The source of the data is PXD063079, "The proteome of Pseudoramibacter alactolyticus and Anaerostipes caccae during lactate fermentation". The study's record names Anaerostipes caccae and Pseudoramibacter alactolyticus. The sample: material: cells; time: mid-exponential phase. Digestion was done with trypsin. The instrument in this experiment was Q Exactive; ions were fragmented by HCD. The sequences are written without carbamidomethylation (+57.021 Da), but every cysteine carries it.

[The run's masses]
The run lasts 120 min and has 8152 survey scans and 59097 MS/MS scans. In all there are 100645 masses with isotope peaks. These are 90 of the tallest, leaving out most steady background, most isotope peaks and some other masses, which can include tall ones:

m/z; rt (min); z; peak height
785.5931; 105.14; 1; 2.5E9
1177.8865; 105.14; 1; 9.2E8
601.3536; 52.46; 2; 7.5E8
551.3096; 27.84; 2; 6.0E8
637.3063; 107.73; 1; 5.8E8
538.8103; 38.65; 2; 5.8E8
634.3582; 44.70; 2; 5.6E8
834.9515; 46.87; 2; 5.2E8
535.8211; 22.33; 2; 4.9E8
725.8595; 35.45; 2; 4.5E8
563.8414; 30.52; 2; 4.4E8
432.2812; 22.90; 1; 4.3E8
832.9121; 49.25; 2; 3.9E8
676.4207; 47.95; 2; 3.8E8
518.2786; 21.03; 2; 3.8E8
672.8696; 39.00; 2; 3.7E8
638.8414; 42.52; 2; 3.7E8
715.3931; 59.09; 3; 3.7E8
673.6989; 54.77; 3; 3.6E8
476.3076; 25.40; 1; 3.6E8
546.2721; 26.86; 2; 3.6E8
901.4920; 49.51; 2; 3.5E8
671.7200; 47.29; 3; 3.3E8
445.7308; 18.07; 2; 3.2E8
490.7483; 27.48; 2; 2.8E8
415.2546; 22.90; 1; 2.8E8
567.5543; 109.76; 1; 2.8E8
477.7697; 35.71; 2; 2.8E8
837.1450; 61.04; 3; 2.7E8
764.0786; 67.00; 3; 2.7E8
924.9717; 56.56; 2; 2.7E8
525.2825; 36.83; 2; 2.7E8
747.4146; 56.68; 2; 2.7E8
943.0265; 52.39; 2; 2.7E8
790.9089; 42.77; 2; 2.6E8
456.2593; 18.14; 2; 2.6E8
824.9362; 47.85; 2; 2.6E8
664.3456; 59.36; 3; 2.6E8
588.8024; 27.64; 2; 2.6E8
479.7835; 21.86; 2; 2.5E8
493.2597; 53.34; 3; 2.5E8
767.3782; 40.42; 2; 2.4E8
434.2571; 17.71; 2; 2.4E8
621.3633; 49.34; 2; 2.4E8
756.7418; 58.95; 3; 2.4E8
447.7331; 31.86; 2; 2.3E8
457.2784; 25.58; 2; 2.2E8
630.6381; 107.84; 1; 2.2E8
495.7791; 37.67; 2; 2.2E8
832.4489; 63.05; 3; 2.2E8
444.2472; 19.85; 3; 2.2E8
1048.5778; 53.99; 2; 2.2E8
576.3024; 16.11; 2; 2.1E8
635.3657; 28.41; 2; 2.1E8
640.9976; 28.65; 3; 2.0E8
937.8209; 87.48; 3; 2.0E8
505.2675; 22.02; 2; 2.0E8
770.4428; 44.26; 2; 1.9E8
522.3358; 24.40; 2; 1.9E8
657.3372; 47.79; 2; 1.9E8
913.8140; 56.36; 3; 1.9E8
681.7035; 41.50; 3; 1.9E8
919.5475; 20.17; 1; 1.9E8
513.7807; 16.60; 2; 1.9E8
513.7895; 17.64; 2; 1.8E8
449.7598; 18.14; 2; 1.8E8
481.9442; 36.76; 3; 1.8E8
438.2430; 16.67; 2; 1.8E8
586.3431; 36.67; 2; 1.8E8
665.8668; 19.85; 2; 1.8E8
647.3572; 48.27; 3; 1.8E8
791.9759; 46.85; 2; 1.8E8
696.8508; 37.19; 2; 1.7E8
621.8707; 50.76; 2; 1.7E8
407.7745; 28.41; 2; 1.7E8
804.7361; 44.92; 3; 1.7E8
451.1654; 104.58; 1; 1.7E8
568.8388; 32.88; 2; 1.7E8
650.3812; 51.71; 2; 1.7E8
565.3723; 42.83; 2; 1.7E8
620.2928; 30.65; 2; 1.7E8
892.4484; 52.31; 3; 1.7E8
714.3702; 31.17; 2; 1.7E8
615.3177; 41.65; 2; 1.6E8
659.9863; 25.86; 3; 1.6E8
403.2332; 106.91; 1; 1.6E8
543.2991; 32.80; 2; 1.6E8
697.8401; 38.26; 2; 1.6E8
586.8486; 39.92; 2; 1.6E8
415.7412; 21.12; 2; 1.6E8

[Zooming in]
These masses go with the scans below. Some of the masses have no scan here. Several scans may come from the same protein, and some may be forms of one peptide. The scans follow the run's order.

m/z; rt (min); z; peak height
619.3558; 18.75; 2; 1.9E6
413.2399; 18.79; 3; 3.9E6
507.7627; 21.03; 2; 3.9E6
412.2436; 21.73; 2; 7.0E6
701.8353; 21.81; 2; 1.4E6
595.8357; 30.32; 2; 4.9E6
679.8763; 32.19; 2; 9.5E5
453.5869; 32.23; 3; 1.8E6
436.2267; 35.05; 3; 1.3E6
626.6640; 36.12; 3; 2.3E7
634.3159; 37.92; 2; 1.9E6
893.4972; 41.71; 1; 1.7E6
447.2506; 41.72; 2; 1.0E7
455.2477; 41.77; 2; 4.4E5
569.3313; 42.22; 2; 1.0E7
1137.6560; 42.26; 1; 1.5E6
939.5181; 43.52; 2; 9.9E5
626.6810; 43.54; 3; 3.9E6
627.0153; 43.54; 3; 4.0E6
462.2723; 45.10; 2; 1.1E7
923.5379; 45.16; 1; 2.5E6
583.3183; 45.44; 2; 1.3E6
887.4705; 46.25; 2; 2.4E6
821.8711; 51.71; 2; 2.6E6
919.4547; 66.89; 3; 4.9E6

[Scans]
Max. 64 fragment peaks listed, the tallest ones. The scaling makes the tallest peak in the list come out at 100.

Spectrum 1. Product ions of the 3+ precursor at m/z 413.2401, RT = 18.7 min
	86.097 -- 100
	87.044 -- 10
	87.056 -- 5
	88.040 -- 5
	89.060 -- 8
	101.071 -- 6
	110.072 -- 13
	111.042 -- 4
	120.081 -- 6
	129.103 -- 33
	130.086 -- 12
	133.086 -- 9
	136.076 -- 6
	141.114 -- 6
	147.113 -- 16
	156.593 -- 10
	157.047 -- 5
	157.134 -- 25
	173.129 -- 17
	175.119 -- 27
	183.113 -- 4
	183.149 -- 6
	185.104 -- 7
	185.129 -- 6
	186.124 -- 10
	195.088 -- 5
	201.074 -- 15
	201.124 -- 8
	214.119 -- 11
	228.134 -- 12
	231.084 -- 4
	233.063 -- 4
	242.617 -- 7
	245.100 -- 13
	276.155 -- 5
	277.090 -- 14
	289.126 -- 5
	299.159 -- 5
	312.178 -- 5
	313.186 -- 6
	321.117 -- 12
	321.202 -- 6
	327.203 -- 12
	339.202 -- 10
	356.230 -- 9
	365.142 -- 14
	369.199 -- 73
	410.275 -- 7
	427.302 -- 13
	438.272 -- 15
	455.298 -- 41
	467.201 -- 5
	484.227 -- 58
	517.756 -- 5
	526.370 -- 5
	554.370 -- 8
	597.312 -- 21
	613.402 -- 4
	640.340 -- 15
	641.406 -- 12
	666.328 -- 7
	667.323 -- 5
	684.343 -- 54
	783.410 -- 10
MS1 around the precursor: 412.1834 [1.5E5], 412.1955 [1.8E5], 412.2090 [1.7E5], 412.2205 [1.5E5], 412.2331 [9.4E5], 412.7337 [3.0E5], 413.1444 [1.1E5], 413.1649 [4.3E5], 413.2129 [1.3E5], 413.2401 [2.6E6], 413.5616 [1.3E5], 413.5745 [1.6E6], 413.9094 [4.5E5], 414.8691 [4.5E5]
ID: KLNVVSLDGHR
How sure: 0.99
Other candidates: -
Peak labels: Imm-L/I = 86.097, Imm-N = 87.056, Imm-D = 88.040, Imm-H = 110.072, y2++ = 156.593, internal SL-CO = 173.129, y1 = 175.119, internal SL-H2O = 183.113, y3++ = 185.104, internal NV-CO = 186.124, internal GH = 195.088, internal SL = 201.124, internal NV = 214.119, internal LN = 228.134, y4++ = 242.617, y5++ = 299.159, y2 = 312.178, internal NVV = 313.186, b6++ = 321.202, internal LNV = 327.203, b3-NH3 = 339.202, b3 = 356.230, y3 = 369.199, a4 = 427.302, b4-NH3 = 438.272, b4 = 455.298, y4-NH3 = 467.201, y4 = 484.227, a5 = 526.370, b5 = 554.370, y5 = 597.312, y6-H2O = 666.328, y6-NH3 = 667.323, y6 = 684.343, y7 = 783.410

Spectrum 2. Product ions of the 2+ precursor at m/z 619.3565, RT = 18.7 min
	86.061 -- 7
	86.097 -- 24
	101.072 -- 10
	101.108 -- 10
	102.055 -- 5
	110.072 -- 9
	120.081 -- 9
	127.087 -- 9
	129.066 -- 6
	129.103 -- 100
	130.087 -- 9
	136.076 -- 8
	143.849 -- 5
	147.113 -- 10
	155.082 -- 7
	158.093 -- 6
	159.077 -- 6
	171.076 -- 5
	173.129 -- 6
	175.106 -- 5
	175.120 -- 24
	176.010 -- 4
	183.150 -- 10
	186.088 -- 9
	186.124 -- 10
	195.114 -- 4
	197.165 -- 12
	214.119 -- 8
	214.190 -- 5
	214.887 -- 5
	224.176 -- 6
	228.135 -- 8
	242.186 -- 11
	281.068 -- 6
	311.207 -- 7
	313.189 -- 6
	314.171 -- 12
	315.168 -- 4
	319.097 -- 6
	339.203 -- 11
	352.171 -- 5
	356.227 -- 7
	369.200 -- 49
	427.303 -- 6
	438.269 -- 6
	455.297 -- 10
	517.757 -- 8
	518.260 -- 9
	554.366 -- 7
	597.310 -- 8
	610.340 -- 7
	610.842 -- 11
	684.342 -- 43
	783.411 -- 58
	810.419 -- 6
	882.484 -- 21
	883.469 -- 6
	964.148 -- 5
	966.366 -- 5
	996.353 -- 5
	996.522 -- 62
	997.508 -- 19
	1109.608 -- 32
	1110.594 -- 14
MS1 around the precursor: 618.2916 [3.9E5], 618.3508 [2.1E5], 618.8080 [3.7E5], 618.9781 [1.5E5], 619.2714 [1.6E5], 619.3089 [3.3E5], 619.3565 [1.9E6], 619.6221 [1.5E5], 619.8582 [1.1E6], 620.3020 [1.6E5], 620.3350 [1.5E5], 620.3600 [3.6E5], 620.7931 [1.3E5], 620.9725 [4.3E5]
The same neutral mass as scan 1, at another charge and at about the same time. Shared peaks include that scan's b3, b4, b5, y1, y3, y5, y6 and y7.
ID: KLNVVSLDGHR
How sure: 0.99
Other candidates: -
Peak labels: Imm-L/I = 86.097, a1 = 101.108, Imm-H = 110.072, y1-NH3 = 158.093, y1 = 175.120, internal NV-CO = 186.124, internal NV = 214.119, a2 = 214.190, b2-H2O = 224.176, internal LN = 228.135, b2 = 242.186, internal NVV = 313.189, b3-NH3 = 339.203, y3-NH3 = 352.171, b3 = 356.227, y3 = 369.200, a4 = 427.303, b4-NH3 = 438.269, b4 = 455.297, b5 = 554.366, y5 = 597.310, p-NH3++ = 610.842, y6 = 684.342, y7 = 783.411, y8 = 882.484, y9 = 996.522, y10 = 1109.608

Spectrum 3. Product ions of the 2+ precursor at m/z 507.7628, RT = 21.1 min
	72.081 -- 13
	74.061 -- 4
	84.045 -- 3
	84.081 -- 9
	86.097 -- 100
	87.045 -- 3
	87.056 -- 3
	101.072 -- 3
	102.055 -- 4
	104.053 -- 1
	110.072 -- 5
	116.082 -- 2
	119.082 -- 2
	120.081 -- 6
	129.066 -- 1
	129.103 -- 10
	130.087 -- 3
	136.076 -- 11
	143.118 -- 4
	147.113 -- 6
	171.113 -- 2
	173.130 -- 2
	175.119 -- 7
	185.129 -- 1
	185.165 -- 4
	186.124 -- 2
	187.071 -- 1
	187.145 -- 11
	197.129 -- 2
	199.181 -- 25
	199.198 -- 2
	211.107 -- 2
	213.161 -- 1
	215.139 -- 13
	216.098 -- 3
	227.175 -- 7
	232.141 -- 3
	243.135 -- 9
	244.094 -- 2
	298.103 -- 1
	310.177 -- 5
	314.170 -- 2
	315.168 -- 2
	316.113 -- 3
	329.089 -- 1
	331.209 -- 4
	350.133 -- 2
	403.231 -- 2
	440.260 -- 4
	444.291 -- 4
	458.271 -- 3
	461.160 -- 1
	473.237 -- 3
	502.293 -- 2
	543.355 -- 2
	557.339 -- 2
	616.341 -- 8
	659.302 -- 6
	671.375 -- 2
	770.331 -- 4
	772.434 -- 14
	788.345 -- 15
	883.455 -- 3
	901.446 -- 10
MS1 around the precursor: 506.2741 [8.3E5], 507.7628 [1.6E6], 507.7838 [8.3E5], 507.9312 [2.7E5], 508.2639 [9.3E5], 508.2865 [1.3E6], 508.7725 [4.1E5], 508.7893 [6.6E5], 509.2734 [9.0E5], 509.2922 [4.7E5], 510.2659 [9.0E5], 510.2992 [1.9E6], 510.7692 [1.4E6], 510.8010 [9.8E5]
ID: LLEGEYYK
How sure: 0.99
Other candidates: -
Peak labels: Imm-E-H2O = 84.045, Imm-K-NH3 = 84.081, Imm-L/I = 86.097, Imm-E = 102.055, y1-H2O = 129.103, y1-NH3 = 130.087, Imm-Y = 136.076, y1 = 147.113, internal EG = 187.071, a2 = 199.181, internal LE-CO = 215.139, b2 = 227.175, internal LE = 243.135, internal EGE-H2O = 298.103, y2 = 310.177, internal EGE = 316.113, internal GEY = 350.133, y3 = 473.237, y5 = 659.302, y6-H2O = 770.331, y6 = 788.345

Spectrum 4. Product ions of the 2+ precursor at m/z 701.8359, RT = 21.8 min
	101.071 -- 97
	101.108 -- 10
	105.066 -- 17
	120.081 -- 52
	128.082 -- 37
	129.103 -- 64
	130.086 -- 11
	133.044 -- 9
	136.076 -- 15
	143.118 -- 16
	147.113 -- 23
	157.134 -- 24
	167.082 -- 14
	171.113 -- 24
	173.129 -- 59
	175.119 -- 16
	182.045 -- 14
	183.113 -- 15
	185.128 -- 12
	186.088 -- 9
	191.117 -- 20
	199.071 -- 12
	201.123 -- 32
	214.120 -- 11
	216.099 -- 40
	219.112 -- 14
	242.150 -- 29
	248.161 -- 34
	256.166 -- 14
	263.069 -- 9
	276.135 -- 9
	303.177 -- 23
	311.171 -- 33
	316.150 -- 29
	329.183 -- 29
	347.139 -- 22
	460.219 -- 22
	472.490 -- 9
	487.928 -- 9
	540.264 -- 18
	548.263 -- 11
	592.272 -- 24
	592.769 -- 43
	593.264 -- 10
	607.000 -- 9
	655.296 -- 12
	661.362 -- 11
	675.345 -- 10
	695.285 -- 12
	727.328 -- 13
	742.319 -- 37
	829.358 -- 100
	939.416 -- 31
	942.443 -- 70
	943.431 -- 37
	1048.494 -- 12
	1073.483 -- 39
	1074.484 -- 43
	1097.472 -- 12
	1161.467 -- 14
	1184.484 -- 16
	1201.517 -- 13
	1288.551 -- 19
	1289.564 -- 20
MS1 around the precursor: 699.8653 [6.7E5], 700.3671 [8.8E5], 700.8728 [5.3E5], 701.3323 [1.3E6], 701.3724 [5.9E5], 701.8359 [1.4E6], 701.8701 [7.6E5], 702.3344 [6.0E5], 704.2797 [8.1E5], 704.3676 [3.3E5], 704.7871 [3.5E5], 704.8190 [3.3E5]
ID: ISQMLSSDYETK via the M+1 peak
How sure: 0.99
Other candidates: -
Peak labels: Imm-Q = 101.071, Imm-K = 101.108, y1-H2O = 129.103, y1-NH3 = 130.086, Imm-Y = 136.076, y1 = 147.113, a2 = 173.129, b2-H2O = 183.113, b2 = 201.123, internal SQ = 216.099, y2 = 248.161, b3-H2O = 311.171, b3 = 329.183, internal SQM = 347.139, b4 = 460.219, y4 = 540.264, y10-H2O++ = 592.272, y10-NH3++ = 592.769, y5 = 655.296, y6 = 742.319, y7 = 829.358, y8 = 942.443, y9 = 1073.483, y9 isotope = 1074.484

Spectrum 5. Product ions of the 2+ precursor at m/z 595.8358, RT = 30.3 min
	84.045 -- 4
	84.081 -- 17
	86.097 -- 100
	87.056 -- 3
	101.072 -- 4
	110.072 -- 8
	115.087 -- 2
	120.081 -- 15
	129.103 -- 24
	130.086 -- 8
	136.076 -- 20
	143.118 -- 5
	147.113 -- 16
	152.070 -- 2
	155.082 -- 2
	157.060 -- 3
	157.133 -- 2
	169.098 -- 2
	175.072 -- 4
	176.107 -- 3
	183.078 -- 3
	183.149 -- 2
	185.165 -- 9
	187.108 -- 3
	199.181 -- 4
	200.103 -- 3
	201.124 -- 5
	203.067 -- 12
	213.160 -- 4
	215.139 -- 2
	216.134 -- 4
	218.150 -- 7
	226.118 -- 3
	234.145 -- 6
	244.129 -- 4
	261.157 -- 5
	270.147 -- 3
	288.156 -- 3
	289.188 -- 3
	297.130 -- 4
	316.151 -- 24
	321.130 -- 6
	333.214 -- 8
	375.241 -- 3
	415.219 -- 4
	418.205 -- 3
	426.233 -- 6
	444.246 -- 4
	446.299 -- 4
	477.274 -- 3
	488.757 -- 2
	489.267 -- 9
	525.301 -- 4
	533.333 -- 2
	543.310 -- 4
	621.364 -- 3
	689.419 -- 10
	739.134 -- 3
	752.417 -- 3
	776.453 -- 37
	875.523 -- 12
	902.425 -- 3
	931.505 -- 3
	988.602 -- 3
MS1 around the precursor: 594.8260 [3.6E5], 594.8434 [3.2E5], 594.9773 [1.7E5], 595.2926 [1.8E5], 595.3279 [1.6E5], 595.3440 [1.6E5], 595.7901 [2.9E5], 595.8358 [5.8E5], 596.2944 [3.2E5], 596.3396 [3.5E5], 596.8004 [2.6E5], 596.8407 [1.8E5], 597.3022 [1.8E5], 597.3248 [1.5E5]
ID: SDLVSGVSIVSK
How sure: 0.99
Other candidates: -
Peak labels: Imm-K-NH3 = 84.081, Imm-L/I = 86.097, y1-H2O = 129.103, y1-NH3 = 130.086, y1 = 147.113, internal VS-H2O = 169.098, a2 = 175.072, internal LV-CO = 185.165, internal VS = 187.108, internal SI = 201.124, b2 = 203.067, internal LV = 213.160, y2-H2O = 216.134, internal VSG-H2O = 226.118, y2 = 234.145, internal VSG = 244.129, a3 = 288.156, b3 = 316.151, y3 = 333.214, b4 = 415.219, y4 = 446.299, y5 = 533.333, y11-H2O++ = 543.310, y7 = 689.419, y8 = 776.453, y9 = 875.523, y10 = 988.602

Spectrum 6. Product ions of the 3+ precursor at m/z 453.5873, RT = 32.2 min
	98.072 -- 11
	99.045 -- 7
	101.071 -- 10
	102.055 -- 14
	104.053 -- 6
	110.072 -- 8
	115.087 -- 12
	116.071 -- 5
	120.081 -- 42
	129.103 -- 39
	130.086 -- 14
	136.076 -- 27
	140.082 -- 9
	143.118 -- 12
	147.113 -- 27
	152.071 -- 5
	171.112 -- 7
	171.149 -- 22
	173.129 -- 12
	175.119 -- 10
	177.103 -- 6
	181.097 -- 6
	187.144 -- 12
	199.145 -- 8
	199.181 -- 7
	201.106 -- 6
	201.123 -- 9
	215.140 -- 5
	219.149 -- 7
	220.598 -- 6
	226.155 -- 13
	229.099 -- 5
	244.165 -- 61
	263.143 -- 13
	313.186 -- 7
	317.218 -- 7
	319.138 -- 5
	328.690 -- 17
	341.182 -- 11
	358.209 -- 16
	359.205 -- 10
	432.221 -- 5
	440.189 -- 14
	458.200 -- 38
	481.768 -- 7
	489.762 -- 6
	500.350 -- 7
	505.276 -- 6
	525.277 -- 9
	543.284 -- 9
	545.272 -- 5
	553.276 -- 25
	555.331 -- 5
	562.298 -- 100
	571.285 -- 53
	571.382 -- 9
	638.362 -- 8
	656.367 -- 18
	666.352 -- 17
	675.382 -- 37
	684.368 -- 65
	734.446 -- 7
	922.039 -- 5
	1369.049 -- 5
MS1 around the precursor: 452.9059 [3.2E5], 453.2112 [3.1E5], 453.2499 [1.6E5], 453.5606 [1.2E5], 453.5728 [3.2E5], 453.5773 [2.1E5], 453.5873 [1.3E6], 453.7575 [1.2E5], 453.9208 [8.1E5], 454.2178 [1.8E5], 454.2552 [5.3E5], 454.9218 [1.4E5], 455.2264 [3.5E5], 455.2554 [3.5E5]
ID: EGRDILIGFNPK
How sure: 0.99
Other candidates: -
Peak labels: a1 = 102.055, Imm-F = 120.081, y1-H2O = 129.103, y1-NH3 = 130.086, internal IG-CO = 143.118, y1 = 147.113, internal IG = 171.112, b4-H2O++ = 220.598, y2-H2O = 226.155, y2 = 244.165, internal GFN = 319.138, y3-NH3 = 341.182, y3 = 358.209, internal IGFN = 432.221, b4-H2O = 440.189, b4 = 458.200, y4 = 505.276, y5-NH3 = 545.272, b5-H2O = 553.276, y5 = 562.298, b5 = 571.285, b6-H2O = 666.352, y6 = 675.382, b6 = 684.368

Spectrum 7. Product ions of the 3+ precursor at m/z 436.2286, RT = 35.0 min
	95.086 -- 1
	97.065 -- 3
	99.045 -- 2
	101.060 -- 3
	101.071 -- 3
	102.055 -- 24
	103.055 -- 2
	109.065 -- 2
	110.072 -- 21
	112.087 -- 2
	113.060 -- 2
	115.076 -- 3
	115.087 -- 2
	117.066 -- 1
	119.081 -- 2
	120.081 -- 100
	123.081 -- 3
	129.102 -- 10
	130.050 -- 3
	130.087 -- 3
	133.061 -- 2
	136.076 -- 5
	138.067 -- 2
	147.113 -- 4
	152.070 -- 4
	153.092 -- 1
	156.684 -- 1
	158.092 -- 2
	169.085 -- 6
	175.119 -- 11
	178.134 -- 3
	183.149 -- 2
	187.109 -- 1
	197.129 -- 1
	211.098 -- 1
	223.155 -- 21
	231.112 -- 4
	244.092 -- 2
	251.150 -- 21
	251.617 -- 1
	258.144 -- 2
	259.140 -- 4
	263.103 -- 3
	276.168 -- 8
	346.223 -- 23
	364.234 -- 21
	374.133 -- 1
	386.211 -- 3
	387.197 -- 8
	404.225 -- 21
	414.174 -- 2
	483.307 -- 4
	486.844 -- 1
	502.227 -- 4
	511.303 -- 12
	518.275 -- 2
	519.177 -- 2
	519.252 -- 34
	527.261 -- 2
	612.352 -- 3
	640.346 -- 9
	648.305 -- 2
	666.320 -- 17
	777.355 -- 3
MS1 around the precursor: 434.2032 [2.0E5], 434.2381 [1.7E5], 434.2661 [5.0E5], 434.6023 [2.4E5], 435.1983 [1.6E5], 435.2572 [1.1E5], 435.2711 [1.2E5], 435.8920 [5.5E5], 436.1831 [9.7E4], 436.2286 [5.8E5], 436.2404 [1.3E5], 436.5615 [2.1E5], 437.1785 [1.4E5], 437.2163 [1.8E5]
ID: HILFEFDQTR via the M+1 peak
How sure: 0.99
Other candidates: -
Peak labels: Imm-Q = 101.071, Imm-E = 102.055, Imm-H = 110.072, Imm-R-NH3 = 112.087, Imm-F = 120.081, y1-NH3 = 158.092, y1 = 175.119, a2 = 223.155, internal DQ = 244.092, b2 = 251.150, y4-NH3++ = 251.617, y2-NH3 = 259.140, internal FD = 263.103, y2 = 276.168, b3-H2O = 346.223, b3 = 364.234, y3-H2O = 386.211, y3-NH3 = 387.197, y3 = 404.225, a4 = 483.307, y4-NH3 = 502.227, b4 = 511.303, y4 = 519.252, a5 = 612.352, b5 = 640.346, y5-H2O = 648.305, y5 = 666.320, y6-H2O = 777.355

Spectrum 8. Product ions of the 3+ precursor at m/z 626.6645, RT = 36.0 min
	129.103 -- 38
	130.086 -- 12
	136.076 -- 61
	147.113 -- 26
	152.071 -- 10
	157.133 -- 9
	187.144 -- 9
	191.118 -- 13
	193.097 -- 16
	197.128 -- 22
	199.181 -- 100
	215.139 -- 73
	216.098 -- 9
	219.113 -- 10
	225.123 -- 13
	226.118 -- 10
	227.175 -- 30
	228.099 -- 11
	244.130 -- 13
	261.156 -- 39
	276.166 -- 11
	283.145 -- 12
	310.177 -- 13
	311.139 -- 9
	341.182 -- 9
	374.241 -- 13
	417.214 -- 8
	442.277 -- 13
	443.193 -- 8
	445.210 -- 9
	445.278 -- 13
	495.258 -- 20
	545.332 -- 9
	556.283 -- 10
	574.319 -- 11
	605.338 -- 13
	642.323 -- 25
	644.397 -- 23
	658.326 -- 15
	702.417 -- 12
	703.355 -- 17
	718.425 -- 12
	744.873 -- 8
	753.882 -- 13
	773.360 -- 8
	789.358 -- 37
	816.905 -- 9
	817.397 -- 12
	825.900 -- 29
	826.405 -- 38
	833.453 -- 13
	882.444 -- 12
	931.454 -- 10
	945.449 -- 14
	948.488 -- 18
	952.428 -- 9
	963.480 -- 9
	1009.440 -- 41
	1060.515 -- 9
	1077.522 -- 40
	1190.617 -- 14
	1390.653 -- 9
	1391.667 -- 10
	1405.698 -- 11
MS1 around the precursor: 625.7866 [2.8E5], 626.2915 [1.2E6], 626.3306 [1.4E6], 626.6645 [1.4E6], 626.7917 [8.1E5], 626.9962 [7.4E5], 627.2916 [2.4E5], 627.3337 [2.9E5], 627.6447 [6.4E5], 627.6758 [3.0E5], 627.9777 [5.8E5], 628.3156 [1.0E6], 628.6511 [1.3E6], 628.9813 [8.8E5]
ID: unidentified
Some peaks fit a peptide that may have been co-isolated: ILGSTGGTIEDMKEAINK/3 at m/z 626.33, with y1 = 147.113, b2 = 227.175, y2 = 261.156, y3 = 374.241, y4 = 445.278, y5 = 574.319, y6 = 702.417, y7 = 833.453, y8 = 948.488, y9 = 1077.522, y13 = 1405.698

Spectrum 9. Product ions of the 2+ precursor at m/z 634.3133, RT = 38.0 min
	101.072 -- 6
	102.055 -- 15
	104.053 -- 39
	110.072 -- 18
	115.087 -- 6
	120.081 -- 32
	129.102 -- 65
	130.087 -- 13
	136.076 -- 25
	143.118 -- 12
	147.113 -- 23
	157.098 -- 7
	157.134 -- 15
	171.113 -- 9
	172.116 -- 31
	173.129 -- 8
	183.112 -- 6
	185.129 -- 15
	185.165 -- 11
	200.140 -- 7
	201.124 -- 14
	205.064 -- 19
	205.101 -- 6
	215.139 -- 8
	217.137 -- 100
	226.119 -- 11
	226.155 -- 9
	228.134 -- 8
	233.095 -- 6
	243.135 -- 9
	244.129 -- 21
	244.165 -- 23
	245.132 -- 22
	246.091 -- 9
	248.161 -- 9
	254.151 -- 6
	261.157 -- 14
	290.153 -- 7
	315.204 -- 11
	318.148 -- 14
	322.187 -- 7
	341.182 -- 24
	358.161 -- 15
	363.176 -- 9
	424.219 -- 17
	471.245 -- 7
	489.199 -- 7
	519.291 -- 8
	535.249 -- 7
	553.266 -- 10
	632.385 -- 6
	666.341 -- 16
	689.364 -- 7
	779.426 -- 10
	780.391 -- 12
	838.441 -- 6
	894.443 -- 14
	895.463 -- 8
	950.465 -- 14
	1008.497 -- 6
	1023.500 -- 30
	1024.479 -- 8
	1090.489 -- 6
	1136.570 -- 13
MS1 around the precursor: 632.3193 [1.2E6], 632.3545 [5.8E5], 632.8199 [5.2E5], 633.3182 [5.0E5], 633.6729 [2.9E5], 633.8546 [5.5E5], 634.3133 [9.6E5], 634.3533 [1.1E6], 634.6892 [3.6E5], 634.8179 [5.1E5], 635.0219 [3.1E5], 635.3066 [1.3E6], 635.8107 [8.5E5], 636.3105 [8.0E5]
ID: MIEDILEYNK
How sure: 0.90
Other candidates: -
Peak labels: Imm-E = 102.055, Imm-M = 104.053, y1-H2O = 129.102, y1-NH3 = 130.087, Imm-Y = 136.076, y1 = 147.113, a2 = 217.137, y2-NH3 = 244.129, b2 = 245.132, y2 = 261.157, internal IED = 358.161, y3 = 424.219, internal IEDI = 471.245, b4 = 489.199, y4-H2O = 535.249, y4 = 553.266, y5 = 666.341, y6 = 779.426, y7 = 894.443, y8 = 1023.500, y9 = 1136.570

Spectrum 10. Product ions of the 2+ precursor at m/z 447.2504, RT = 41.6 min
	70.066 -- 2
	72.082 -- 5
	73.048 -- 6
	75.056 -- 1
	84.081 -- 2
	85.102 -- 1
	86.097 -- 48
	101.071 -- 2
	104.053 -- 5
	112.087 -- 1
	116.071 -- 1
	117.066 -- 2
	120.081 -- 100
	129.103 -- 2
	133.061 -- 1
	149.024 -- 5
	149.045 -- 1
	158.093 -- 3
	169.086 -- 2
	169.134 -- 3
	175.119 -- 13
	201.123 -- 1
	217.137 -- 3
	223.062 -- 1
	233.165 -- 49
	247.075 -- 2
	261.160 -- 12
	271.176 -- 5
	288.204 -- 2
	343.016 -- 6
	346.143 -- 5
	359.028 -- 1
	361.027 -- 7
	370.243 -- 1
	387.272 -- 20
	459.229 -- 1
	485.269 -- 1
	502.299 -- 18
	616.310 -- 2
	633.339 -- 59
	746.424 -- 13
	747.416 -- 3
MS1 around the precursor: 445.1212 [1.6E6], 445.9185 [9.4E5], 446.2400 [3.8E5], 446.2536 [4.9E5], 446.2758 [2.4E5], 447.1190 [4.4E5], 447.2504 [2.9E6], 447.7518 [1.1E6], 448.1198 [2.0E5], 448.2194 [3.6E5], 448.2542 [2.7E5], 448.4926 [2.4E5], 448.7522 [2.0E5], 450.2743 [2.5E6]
ID: FLMDVLR
How sure: 0.99
Other candidates: -
Peak labels: Imm-V = 72.082, Imm-L/I = 86.097, Imm-M = 104.053, Imm-R-NH3 = 112.087, Imm-F = 120.081, y1-NH3 = 158.093, y1 = 175.119, a2 = 233.165, internal MD = 247.075, b2 = 261.160, y2-NH3 = 271.176, y2 = 288.204, internal MDV = 346.143, y3-NH3 = 370.243, y3 = 387.272, internal LMDV = 459.229, y4-NH3 = 485.269, y4 = 502.299, y5-NH3 = 616.310, y5 = 633.339, y6 = 746.424

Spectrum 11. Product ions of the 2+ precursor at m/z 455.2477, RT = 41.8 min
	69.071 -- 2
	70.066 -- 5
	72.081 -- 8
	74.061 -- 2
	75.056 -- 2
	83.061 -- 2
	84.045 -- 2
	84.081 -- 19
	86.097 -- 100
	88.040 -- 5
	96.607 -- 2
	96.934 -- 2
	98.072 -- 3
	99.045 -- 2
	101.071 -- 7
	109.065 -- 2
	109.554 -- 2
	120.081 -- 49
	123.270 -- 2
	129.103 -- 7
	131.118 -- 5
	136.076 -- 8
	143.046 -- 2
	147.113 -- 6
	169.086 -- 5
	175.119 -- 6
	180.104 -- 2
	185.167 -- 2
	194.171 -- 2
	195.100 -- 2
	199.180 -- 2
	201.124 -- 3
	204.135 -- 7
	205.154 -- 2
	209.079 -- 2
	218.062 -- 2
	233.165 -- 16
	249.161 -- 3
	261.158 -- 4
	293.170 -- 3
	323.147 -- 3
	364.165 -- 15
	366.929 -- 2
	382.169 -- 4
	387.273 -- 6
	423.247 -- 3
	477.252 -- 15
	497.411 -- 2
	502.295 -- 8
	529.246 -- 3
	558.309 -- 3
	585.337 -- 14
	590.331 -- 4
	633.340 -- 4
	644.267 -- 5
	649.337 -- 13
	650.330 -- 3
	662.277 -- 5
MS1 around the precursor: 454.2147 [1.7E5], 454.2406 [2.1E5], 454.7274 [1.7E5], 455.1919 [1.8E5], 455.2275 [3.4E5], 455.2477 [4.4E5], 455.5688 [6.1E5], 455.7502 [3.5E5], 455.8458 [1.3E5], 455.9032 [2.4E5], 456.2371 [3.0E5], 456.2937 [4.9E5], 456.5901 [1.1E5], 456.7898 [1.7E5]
Compared with scan 10, this peptide measures about 15.99 Da heavier. Recurring here: that scan's b2, y1, y3 and y4. Shifted by that mass: that scan's y5 to 649.337.
ID: FLM(ox)DVLR
How sure: 0.90
Other candidates: -
Peak labels: Imm-V = 72.081, Imm-L/I = 86.097, Imm-D = 88.040, Imm-F = 120.081, y1 = 175.119, a2 = 233.165, b2 = 261.158, y3 = 387.273, p-CH4SO++ = 423.247, y4 = 502.295, y5-CH4SO = 585.337, y5 = 649.337

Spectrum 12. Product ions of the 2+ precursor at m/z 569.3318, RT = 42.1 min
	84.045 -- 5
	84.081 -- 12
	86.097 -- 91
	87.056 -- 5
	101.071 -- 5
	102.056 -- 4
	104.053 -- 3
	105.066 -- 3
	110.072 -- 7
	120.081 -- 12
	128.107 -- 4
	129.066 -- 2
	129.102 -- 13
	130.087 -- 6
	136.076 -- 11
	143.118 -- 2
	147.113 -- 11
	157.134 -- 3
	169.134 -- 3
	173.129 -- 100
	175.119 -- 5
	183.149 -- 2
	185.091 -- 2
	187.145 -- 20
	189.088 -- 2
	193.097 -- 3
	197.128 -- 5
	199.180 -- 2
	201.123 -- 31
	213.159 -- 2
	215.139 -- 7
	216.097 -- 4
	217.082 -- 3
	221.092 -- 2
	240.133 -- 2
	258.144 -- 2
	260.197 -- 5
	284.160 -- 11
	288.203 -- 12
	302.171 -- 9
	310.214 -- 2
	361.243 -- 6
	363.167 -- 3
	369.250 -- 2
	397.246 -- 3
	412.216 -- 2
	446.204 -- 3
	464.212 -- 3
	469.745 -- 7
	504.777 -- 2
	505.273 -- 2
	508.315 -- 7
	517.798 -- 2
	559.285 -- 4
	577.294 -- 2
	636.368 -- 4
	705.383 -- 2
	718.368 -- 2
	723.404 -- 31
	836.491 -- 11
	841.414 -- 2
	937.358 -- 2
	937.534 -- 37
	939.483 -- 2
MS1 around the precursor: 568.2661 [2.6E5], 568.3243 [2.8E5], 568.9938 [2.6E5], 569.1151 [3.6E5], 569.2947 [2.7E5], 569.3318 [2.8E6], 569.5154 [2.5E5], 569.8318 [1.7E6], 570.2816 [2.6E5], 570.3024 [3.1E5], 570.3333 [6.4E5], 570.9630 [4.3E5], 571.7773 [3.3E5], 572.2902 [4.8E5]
ID: SITLSQFTLK
How sure: 0.99
Other candidates: -
Peak labels: Imm-Q-NH3 = 84.045, Imm-K-NH3 = 84.081, Imm-L/I = 86.097, Imm-Q = 101.071, Imm-F = 120.081, y1-H2O = 129.102, y1-NH3 = 130.087, y1 = 147.113, a2 = 173.129, internal IT-CO = 187.145, internal IT-H2O = 197.128, b2 = 201.123, internal IT = 215.139, internal SQ = 216.097, y2 = 260.197, b3-H2O = 284.160, b3 = 302.171, y3 = 361.243, internal SQF = 363.167, b4-H2O = 397.246, internal SQFT = 464.212, y4 = 508.315, y5 = 636.368, y6 = 723.404, y7 = 836.491, y8 = 937.534

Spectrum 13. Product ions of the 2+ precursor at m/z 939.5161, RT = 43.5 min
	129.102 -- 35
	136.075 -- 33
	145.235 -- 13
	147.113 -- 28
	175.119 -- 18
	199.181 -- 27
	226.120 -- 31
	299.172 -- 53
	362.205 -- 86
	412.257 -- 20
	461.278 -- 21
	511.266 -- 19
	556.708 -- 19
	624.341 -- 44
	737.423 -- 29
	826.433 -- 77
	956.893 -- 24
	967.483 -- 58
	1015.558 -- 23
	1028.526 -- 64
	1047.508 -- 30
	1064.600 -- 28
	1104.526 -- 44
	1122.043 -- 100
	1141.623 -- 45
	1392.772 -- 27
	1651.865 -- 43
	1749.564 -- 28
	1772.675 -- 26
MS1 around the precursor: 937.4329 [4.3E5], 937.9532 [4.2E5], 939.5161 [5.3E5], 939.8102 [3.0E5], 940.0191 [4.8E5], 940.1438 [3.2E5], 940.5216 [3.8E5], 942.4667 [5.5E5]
ID: IISGDAEKDVIIYVTNK
How sure: 0.99
Other candidates: -
Peak labels: y1-H2O = 129.102, Imm-Y = 136.075, y1 = 147.113, a2 = 199.181, y3 = 362.205, y4 = 461.278, y5 = 624.341, y6 = 737.423, y15++ = 826.433, b10 = 1028.526, y9 = 1064.600, b11 = 1141.623, y12 = 1392.772, y15 = 1651.865

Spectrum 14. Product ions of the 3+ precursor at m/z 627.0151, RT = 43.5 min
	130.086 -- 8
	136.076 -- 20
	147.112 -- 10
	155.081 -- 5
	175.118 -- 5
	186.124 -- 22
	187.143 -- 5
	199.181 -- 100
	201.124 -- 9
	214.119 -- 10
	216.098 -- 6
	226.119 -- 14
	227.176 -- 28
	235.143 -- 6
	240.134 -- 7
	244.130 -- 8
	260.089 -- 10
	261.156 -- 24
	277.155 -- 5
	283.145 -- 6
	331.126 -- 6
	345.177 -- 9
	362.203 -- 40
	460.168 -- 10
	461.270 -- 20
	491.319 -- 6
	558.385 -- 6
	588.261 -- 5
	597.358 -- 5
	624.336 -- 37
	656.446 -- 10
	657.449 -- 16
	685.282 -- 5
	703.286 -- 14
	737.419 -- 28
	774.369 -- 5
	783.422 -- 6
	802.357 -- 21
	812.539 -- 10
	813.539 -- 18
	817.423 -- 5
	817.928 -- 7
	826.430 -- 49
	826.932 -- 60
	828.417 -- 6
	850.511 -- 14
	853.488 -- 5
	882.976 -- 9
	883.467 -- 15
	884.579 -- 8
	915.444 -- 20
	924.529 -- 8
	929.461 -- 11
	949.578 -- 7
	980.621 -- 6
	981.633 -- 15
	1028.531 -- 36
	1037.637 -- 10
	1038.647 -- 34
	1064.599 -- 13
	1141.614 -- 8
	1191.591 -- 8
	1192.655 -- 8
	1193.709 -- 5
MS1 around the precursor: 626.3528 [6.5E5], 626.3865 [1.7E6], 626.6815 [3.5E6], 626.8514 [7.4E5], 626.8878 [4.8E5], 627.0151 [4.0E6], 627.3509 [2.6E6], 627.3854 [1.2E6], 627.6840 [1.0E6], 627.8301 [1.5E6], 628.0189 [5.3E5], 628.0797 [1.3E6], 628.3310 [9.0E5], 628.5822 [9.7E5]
ID: IISGDAEKDVIIYVTNK via the M+1 peak
How sure: 0.99
Other candidates: -
Peak labels: y1-NH3 = 130.086, Imm-Y = 136.076, y1 = 147.112, a2 = 199.181, internal IS = 201.124, internal TN = 216.098, b2 = 227.176, y2-NH3 = 244.130, internal SGD = 260.089, y2 = 261.156, internal IY = 277.155, internal SGDA = 331.126, y3-NH3 = 345.177, y3 = 362.203, y4 = 461.270, y5 = 624.336, y6 = 737.419, y15-H2O++ = 817.423, y15-NH3++ = 817.928, y15++ = 826.430, y15++ isotope = 826.932, y7 = 850.511, y16++ = 882.976, b9 = 929.461, y8 = 949.578, b10 = 1028.531, y9 = 1064.599, b11 = 1141.614

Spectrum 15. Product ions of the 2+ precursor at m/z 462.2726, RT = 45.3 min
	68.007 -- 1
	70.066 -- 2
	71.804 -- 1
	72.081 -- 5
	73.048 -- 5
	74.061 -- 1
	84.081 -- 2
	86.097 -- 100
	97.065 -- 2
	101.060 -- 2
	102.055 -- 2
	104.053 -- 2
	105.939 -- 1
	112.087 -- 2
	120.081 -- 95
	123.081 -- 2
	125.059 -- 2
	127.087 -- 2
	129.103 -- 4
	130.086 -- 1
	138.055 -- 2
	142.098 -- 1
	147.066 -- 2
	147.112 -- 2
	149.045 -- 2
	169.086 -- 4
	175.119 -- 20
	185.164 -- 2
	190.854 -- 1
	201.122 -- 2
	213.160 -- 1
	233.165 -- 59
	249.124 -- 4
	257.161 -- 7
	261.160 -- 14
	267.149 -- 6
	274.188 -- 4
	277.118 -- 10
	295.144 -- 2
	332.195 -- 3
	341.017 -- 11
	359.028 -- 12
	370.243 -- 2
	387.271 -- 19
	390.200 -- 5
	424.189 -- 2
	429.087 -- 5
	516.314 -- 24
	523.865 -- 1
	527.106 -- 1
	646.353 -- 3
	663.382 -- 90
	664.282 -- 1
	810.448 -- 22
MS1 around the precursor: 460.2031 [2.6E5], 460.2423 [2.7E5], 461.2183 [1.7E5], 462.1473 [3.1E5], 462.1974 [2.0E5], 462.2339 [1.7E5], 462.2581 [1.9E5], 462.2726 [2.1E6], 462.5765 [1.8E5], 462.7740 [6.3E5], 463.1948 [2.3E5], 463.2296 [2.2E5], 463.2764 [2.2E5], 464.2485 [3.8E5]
ID: LFFEIVR
How sure: 0.99
Other candidates: -
Peak labels: Imm-V = 72.081, Imm-L/I = 86.097, Imm-E = 102.055, Imm-R-NH3 = 112.087, Imm-F = 120.081, y1 = 175.119, internal IV-CO = 185.164, internal IV = 213.160, a2 = 233.165, internal FE-CO = 249.124, y2-NH3 = 257.161, b2 = 261.160, internal FF-CO = 267.149, y2 = 274.188, internal FE = 277.118, internal FF = 295.144, y5++ = 332.195, y3-NH3 = 370.243, y3 = 387.271, internal FEI = 390.200, internal FFE = 424.189, y4 = 516.314, y5-NH3 = 646.353, y5 = 663.382, y6 = 810.448

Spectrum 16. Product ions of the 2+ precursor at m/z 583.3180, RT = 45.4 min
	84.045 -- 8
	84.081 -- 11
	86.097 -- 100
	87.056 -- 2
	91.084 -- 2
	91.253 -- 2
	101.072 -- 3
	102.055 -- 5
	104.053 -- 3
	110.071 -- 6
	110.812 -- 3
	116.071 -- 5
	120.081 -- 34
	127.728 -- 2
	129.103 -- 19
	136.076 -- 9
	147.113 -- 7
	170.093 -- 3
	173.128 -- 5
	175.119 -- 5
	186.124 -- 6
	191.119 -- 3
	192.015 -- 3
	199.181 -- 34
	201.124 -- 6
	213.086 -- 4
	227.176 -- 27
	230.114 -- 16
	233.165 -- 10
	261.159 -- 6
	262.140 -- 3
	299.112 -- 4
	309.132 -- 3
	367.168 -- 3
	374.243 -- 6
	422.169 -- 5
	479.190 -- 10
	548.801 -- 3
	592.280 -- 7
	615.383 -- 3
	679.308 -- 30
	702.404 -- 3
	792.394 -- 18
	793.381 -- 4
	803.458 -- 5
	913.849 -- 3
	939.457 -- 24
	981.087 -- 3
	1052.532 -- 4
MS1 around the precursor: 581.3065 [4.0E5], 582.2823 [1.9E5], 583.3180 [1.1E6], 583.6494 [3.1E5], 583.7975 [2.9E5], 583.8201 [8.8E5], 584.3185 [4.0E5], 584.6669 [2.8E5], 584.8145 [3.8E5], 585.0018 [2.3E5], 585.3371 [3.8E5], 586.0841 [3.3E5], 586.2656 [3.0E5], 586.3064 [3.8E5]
ID: ILFISLGCDK
How sure: 0.99
Other candidates: -
Peak labels: Imm-K-NH3 = 84.081, Imm-L/I = 86.097, Imm-F = 120.081, y1-H2O = 129.103, y1 = 147.113, internal IS-CO = 173.128, a2 = 199.181, internal IS = 201.124, b2 = 227.176, internal LF-CO = 233.165, internal LF = 261.159, y2 = 262.140, b3 = 374.243, y3 = 422.169, y4 = 479.190, y5 = 592.280, y6 = 679.308, y7 = 792.394, y8 = 939.457, y9 = 1052.532

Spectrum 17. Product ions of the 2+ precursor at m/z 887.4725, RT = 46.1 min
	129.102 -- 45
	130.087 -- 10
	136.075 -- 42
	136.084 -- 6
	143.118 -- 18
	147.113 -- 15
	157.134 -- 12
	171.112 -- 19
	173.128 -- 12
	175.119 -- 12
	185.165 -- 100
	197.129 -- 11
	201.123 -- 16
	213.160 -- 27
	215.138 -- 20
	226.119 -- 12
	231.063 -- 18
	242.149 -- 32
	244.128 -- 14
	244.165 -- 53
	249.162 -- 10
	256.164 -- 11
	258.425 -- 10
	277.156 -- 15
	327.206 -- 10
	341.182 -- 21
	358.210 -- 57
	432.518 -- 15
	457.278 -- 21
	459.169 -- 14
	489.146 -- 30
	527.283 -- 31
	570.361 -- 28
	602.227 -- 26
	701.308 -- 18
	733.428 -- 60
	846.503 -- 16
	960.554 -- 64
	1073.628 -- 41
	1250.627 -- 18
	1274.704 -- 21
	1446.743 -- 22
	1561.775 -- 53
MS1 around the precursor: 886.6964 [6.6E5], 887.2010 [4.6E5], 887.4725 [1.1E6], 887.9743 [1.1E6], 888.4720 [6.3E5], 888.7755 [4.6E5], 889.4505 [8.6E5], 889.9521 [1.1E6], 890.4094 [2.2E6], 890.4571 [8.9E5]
ID: VIDDEEINIYLVNPK
How sure: 0.99
Other candidates: -
Peak labels: y1-H2O = 129.102, y1-NH3 = 130.087, Imm-Y = 136.075, y1 = 147.113, a2 = 185.165, b2 = 213.160, internal DD = 231.063, y2 = 244.165, internal IY-CO = 249.162, internal IY = 277.156, internal LVN = 327.206, y3-NH3 = 341.182, y3 = 358.210, y4 = 457.278, internal DDEE = 489.146, y5 = 570.361, b6 = 701.308, y6 = 733.428, y7 = 846.503, y8 = 960.554, y9 = 1073.628, y12 = 1446.743, y13 = 1561.775

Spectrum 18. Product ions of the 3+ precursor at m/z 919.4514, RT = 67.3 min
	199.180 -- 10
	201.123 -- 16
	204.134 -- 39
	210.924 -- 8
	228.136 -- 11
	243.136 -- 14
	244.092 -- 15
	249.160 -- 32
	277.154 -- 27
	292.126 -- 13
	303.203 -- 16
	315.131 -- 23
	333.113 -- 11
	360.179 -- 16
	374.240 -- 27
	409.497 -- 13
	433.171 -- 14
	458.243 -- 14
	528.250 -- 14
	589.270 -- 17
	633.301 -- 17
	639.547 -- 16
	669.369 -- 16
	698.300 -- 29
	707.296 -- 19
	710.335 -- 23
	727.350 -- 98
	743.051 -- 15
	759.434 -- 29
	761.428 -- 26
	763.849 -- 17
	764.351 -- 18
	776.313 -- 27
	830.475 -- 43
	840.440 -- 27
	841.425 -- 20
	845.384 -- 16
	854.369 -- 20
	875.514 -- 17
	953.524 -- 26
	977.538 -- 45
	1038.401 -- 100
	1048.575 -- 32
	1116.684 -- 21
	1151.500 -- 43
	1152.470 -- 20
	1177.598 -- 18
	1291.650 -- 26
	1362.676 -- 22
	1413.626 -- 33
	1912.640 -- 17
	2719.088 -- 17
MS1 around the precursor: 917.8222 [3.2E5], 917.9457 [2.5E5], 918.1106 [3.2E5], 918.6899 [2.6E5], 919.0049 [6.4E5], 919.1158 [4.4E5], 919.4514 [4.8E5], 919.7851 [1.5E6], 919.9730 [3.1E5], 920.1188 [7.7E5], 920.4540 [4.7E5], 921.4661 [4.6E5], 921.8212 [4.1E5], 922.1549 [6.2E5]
ID: APCFIKDDSESYIYLILPVNFNH via the M+1 peak
How sure: 0.90
Other candidates: -
Peak labels: internal PVNF = 458.243, b5 = 589.270, b12-H2O++ = 698.300, b12++ = 707.296, y6-NH3 = 710.335, y6 = 727.350, b13++ = 763.849, b13++ isotope = 764.351, y7 = 840.440, b14++ = 845.384, y8 = 953.524, b22-H2O++ = 1291.650, b12 = 1413.626

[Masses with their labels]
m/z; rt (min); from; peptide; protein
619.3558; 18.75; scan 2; KLNVVSLDGHR; dnaN
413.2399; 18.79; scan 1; KLNVVSLDGHR; dnaN
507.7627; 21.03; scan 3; LLEGEYYK; dnaN
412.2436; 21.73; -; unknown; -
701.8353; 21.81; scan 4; ISQMLSSDYETK via the M+1 peak; dnaN
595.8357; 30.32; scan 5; SDLVSGVSIVSK; dnaN
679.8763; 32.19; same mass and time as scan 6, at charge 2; EGRDILIGFNPK; dnaN
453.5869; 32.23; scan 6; EGRDILIGFNPK; dnaN
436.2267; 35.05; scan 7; HILFEFDQTR via the M+1 peak; dnaN
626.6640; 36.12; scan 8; unknown; -
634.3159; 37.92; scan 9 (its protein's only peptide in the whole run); MIEDILEYNK; cah (rests on one peptide)
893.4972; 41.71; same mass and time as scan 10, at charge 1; FLMDVLR; dnaN
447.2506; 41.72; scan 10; FLMDVLR; dnaN
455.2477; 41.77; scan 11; FLM(ox)DVLR; dnaN
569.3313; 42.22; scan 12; SITLSQFTLK; dnaN
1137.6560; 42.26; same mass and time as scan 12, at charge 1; SITLSQFTLK; dnaN
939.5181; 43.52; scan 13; IISGDAEKDVIIYVTNK; dnaN
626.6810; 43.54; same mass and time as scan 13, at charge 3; IISGDAEKDVIIYVTNK; dnaN
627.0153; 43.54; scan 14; IISGDAEKDVIIYVTNK via the M+1 peak; dnaN
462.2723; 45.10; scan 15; LFFEIVR; dnaN
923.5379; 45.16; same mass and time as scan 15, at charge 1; LFFEIVR; dnaN
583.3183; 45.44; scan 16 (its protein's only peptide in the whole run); ILFISLGCDK; rimO (rests on one peptide)
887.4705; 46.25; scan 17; VIDDEEINIYLVNPK; dnaN
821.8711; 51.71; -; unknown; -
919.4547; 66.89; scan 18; APCFIKDDSESYIYLILPVNFNH via the M+1 peak; dnaN

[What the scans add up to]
- Scans 1, 2, 3, 4, 5, 6, 7, 10, 11, 12, 13, 14, 15, 17 and 18: 12 peptides of Beta sliding clamp (dnaN, B0MGR3, Anaerostipes caccae). These scans cover residues 8-19, 73-79, 126-135, 165-175, 205-231, 236-255 and 311-367 of its 367 residues.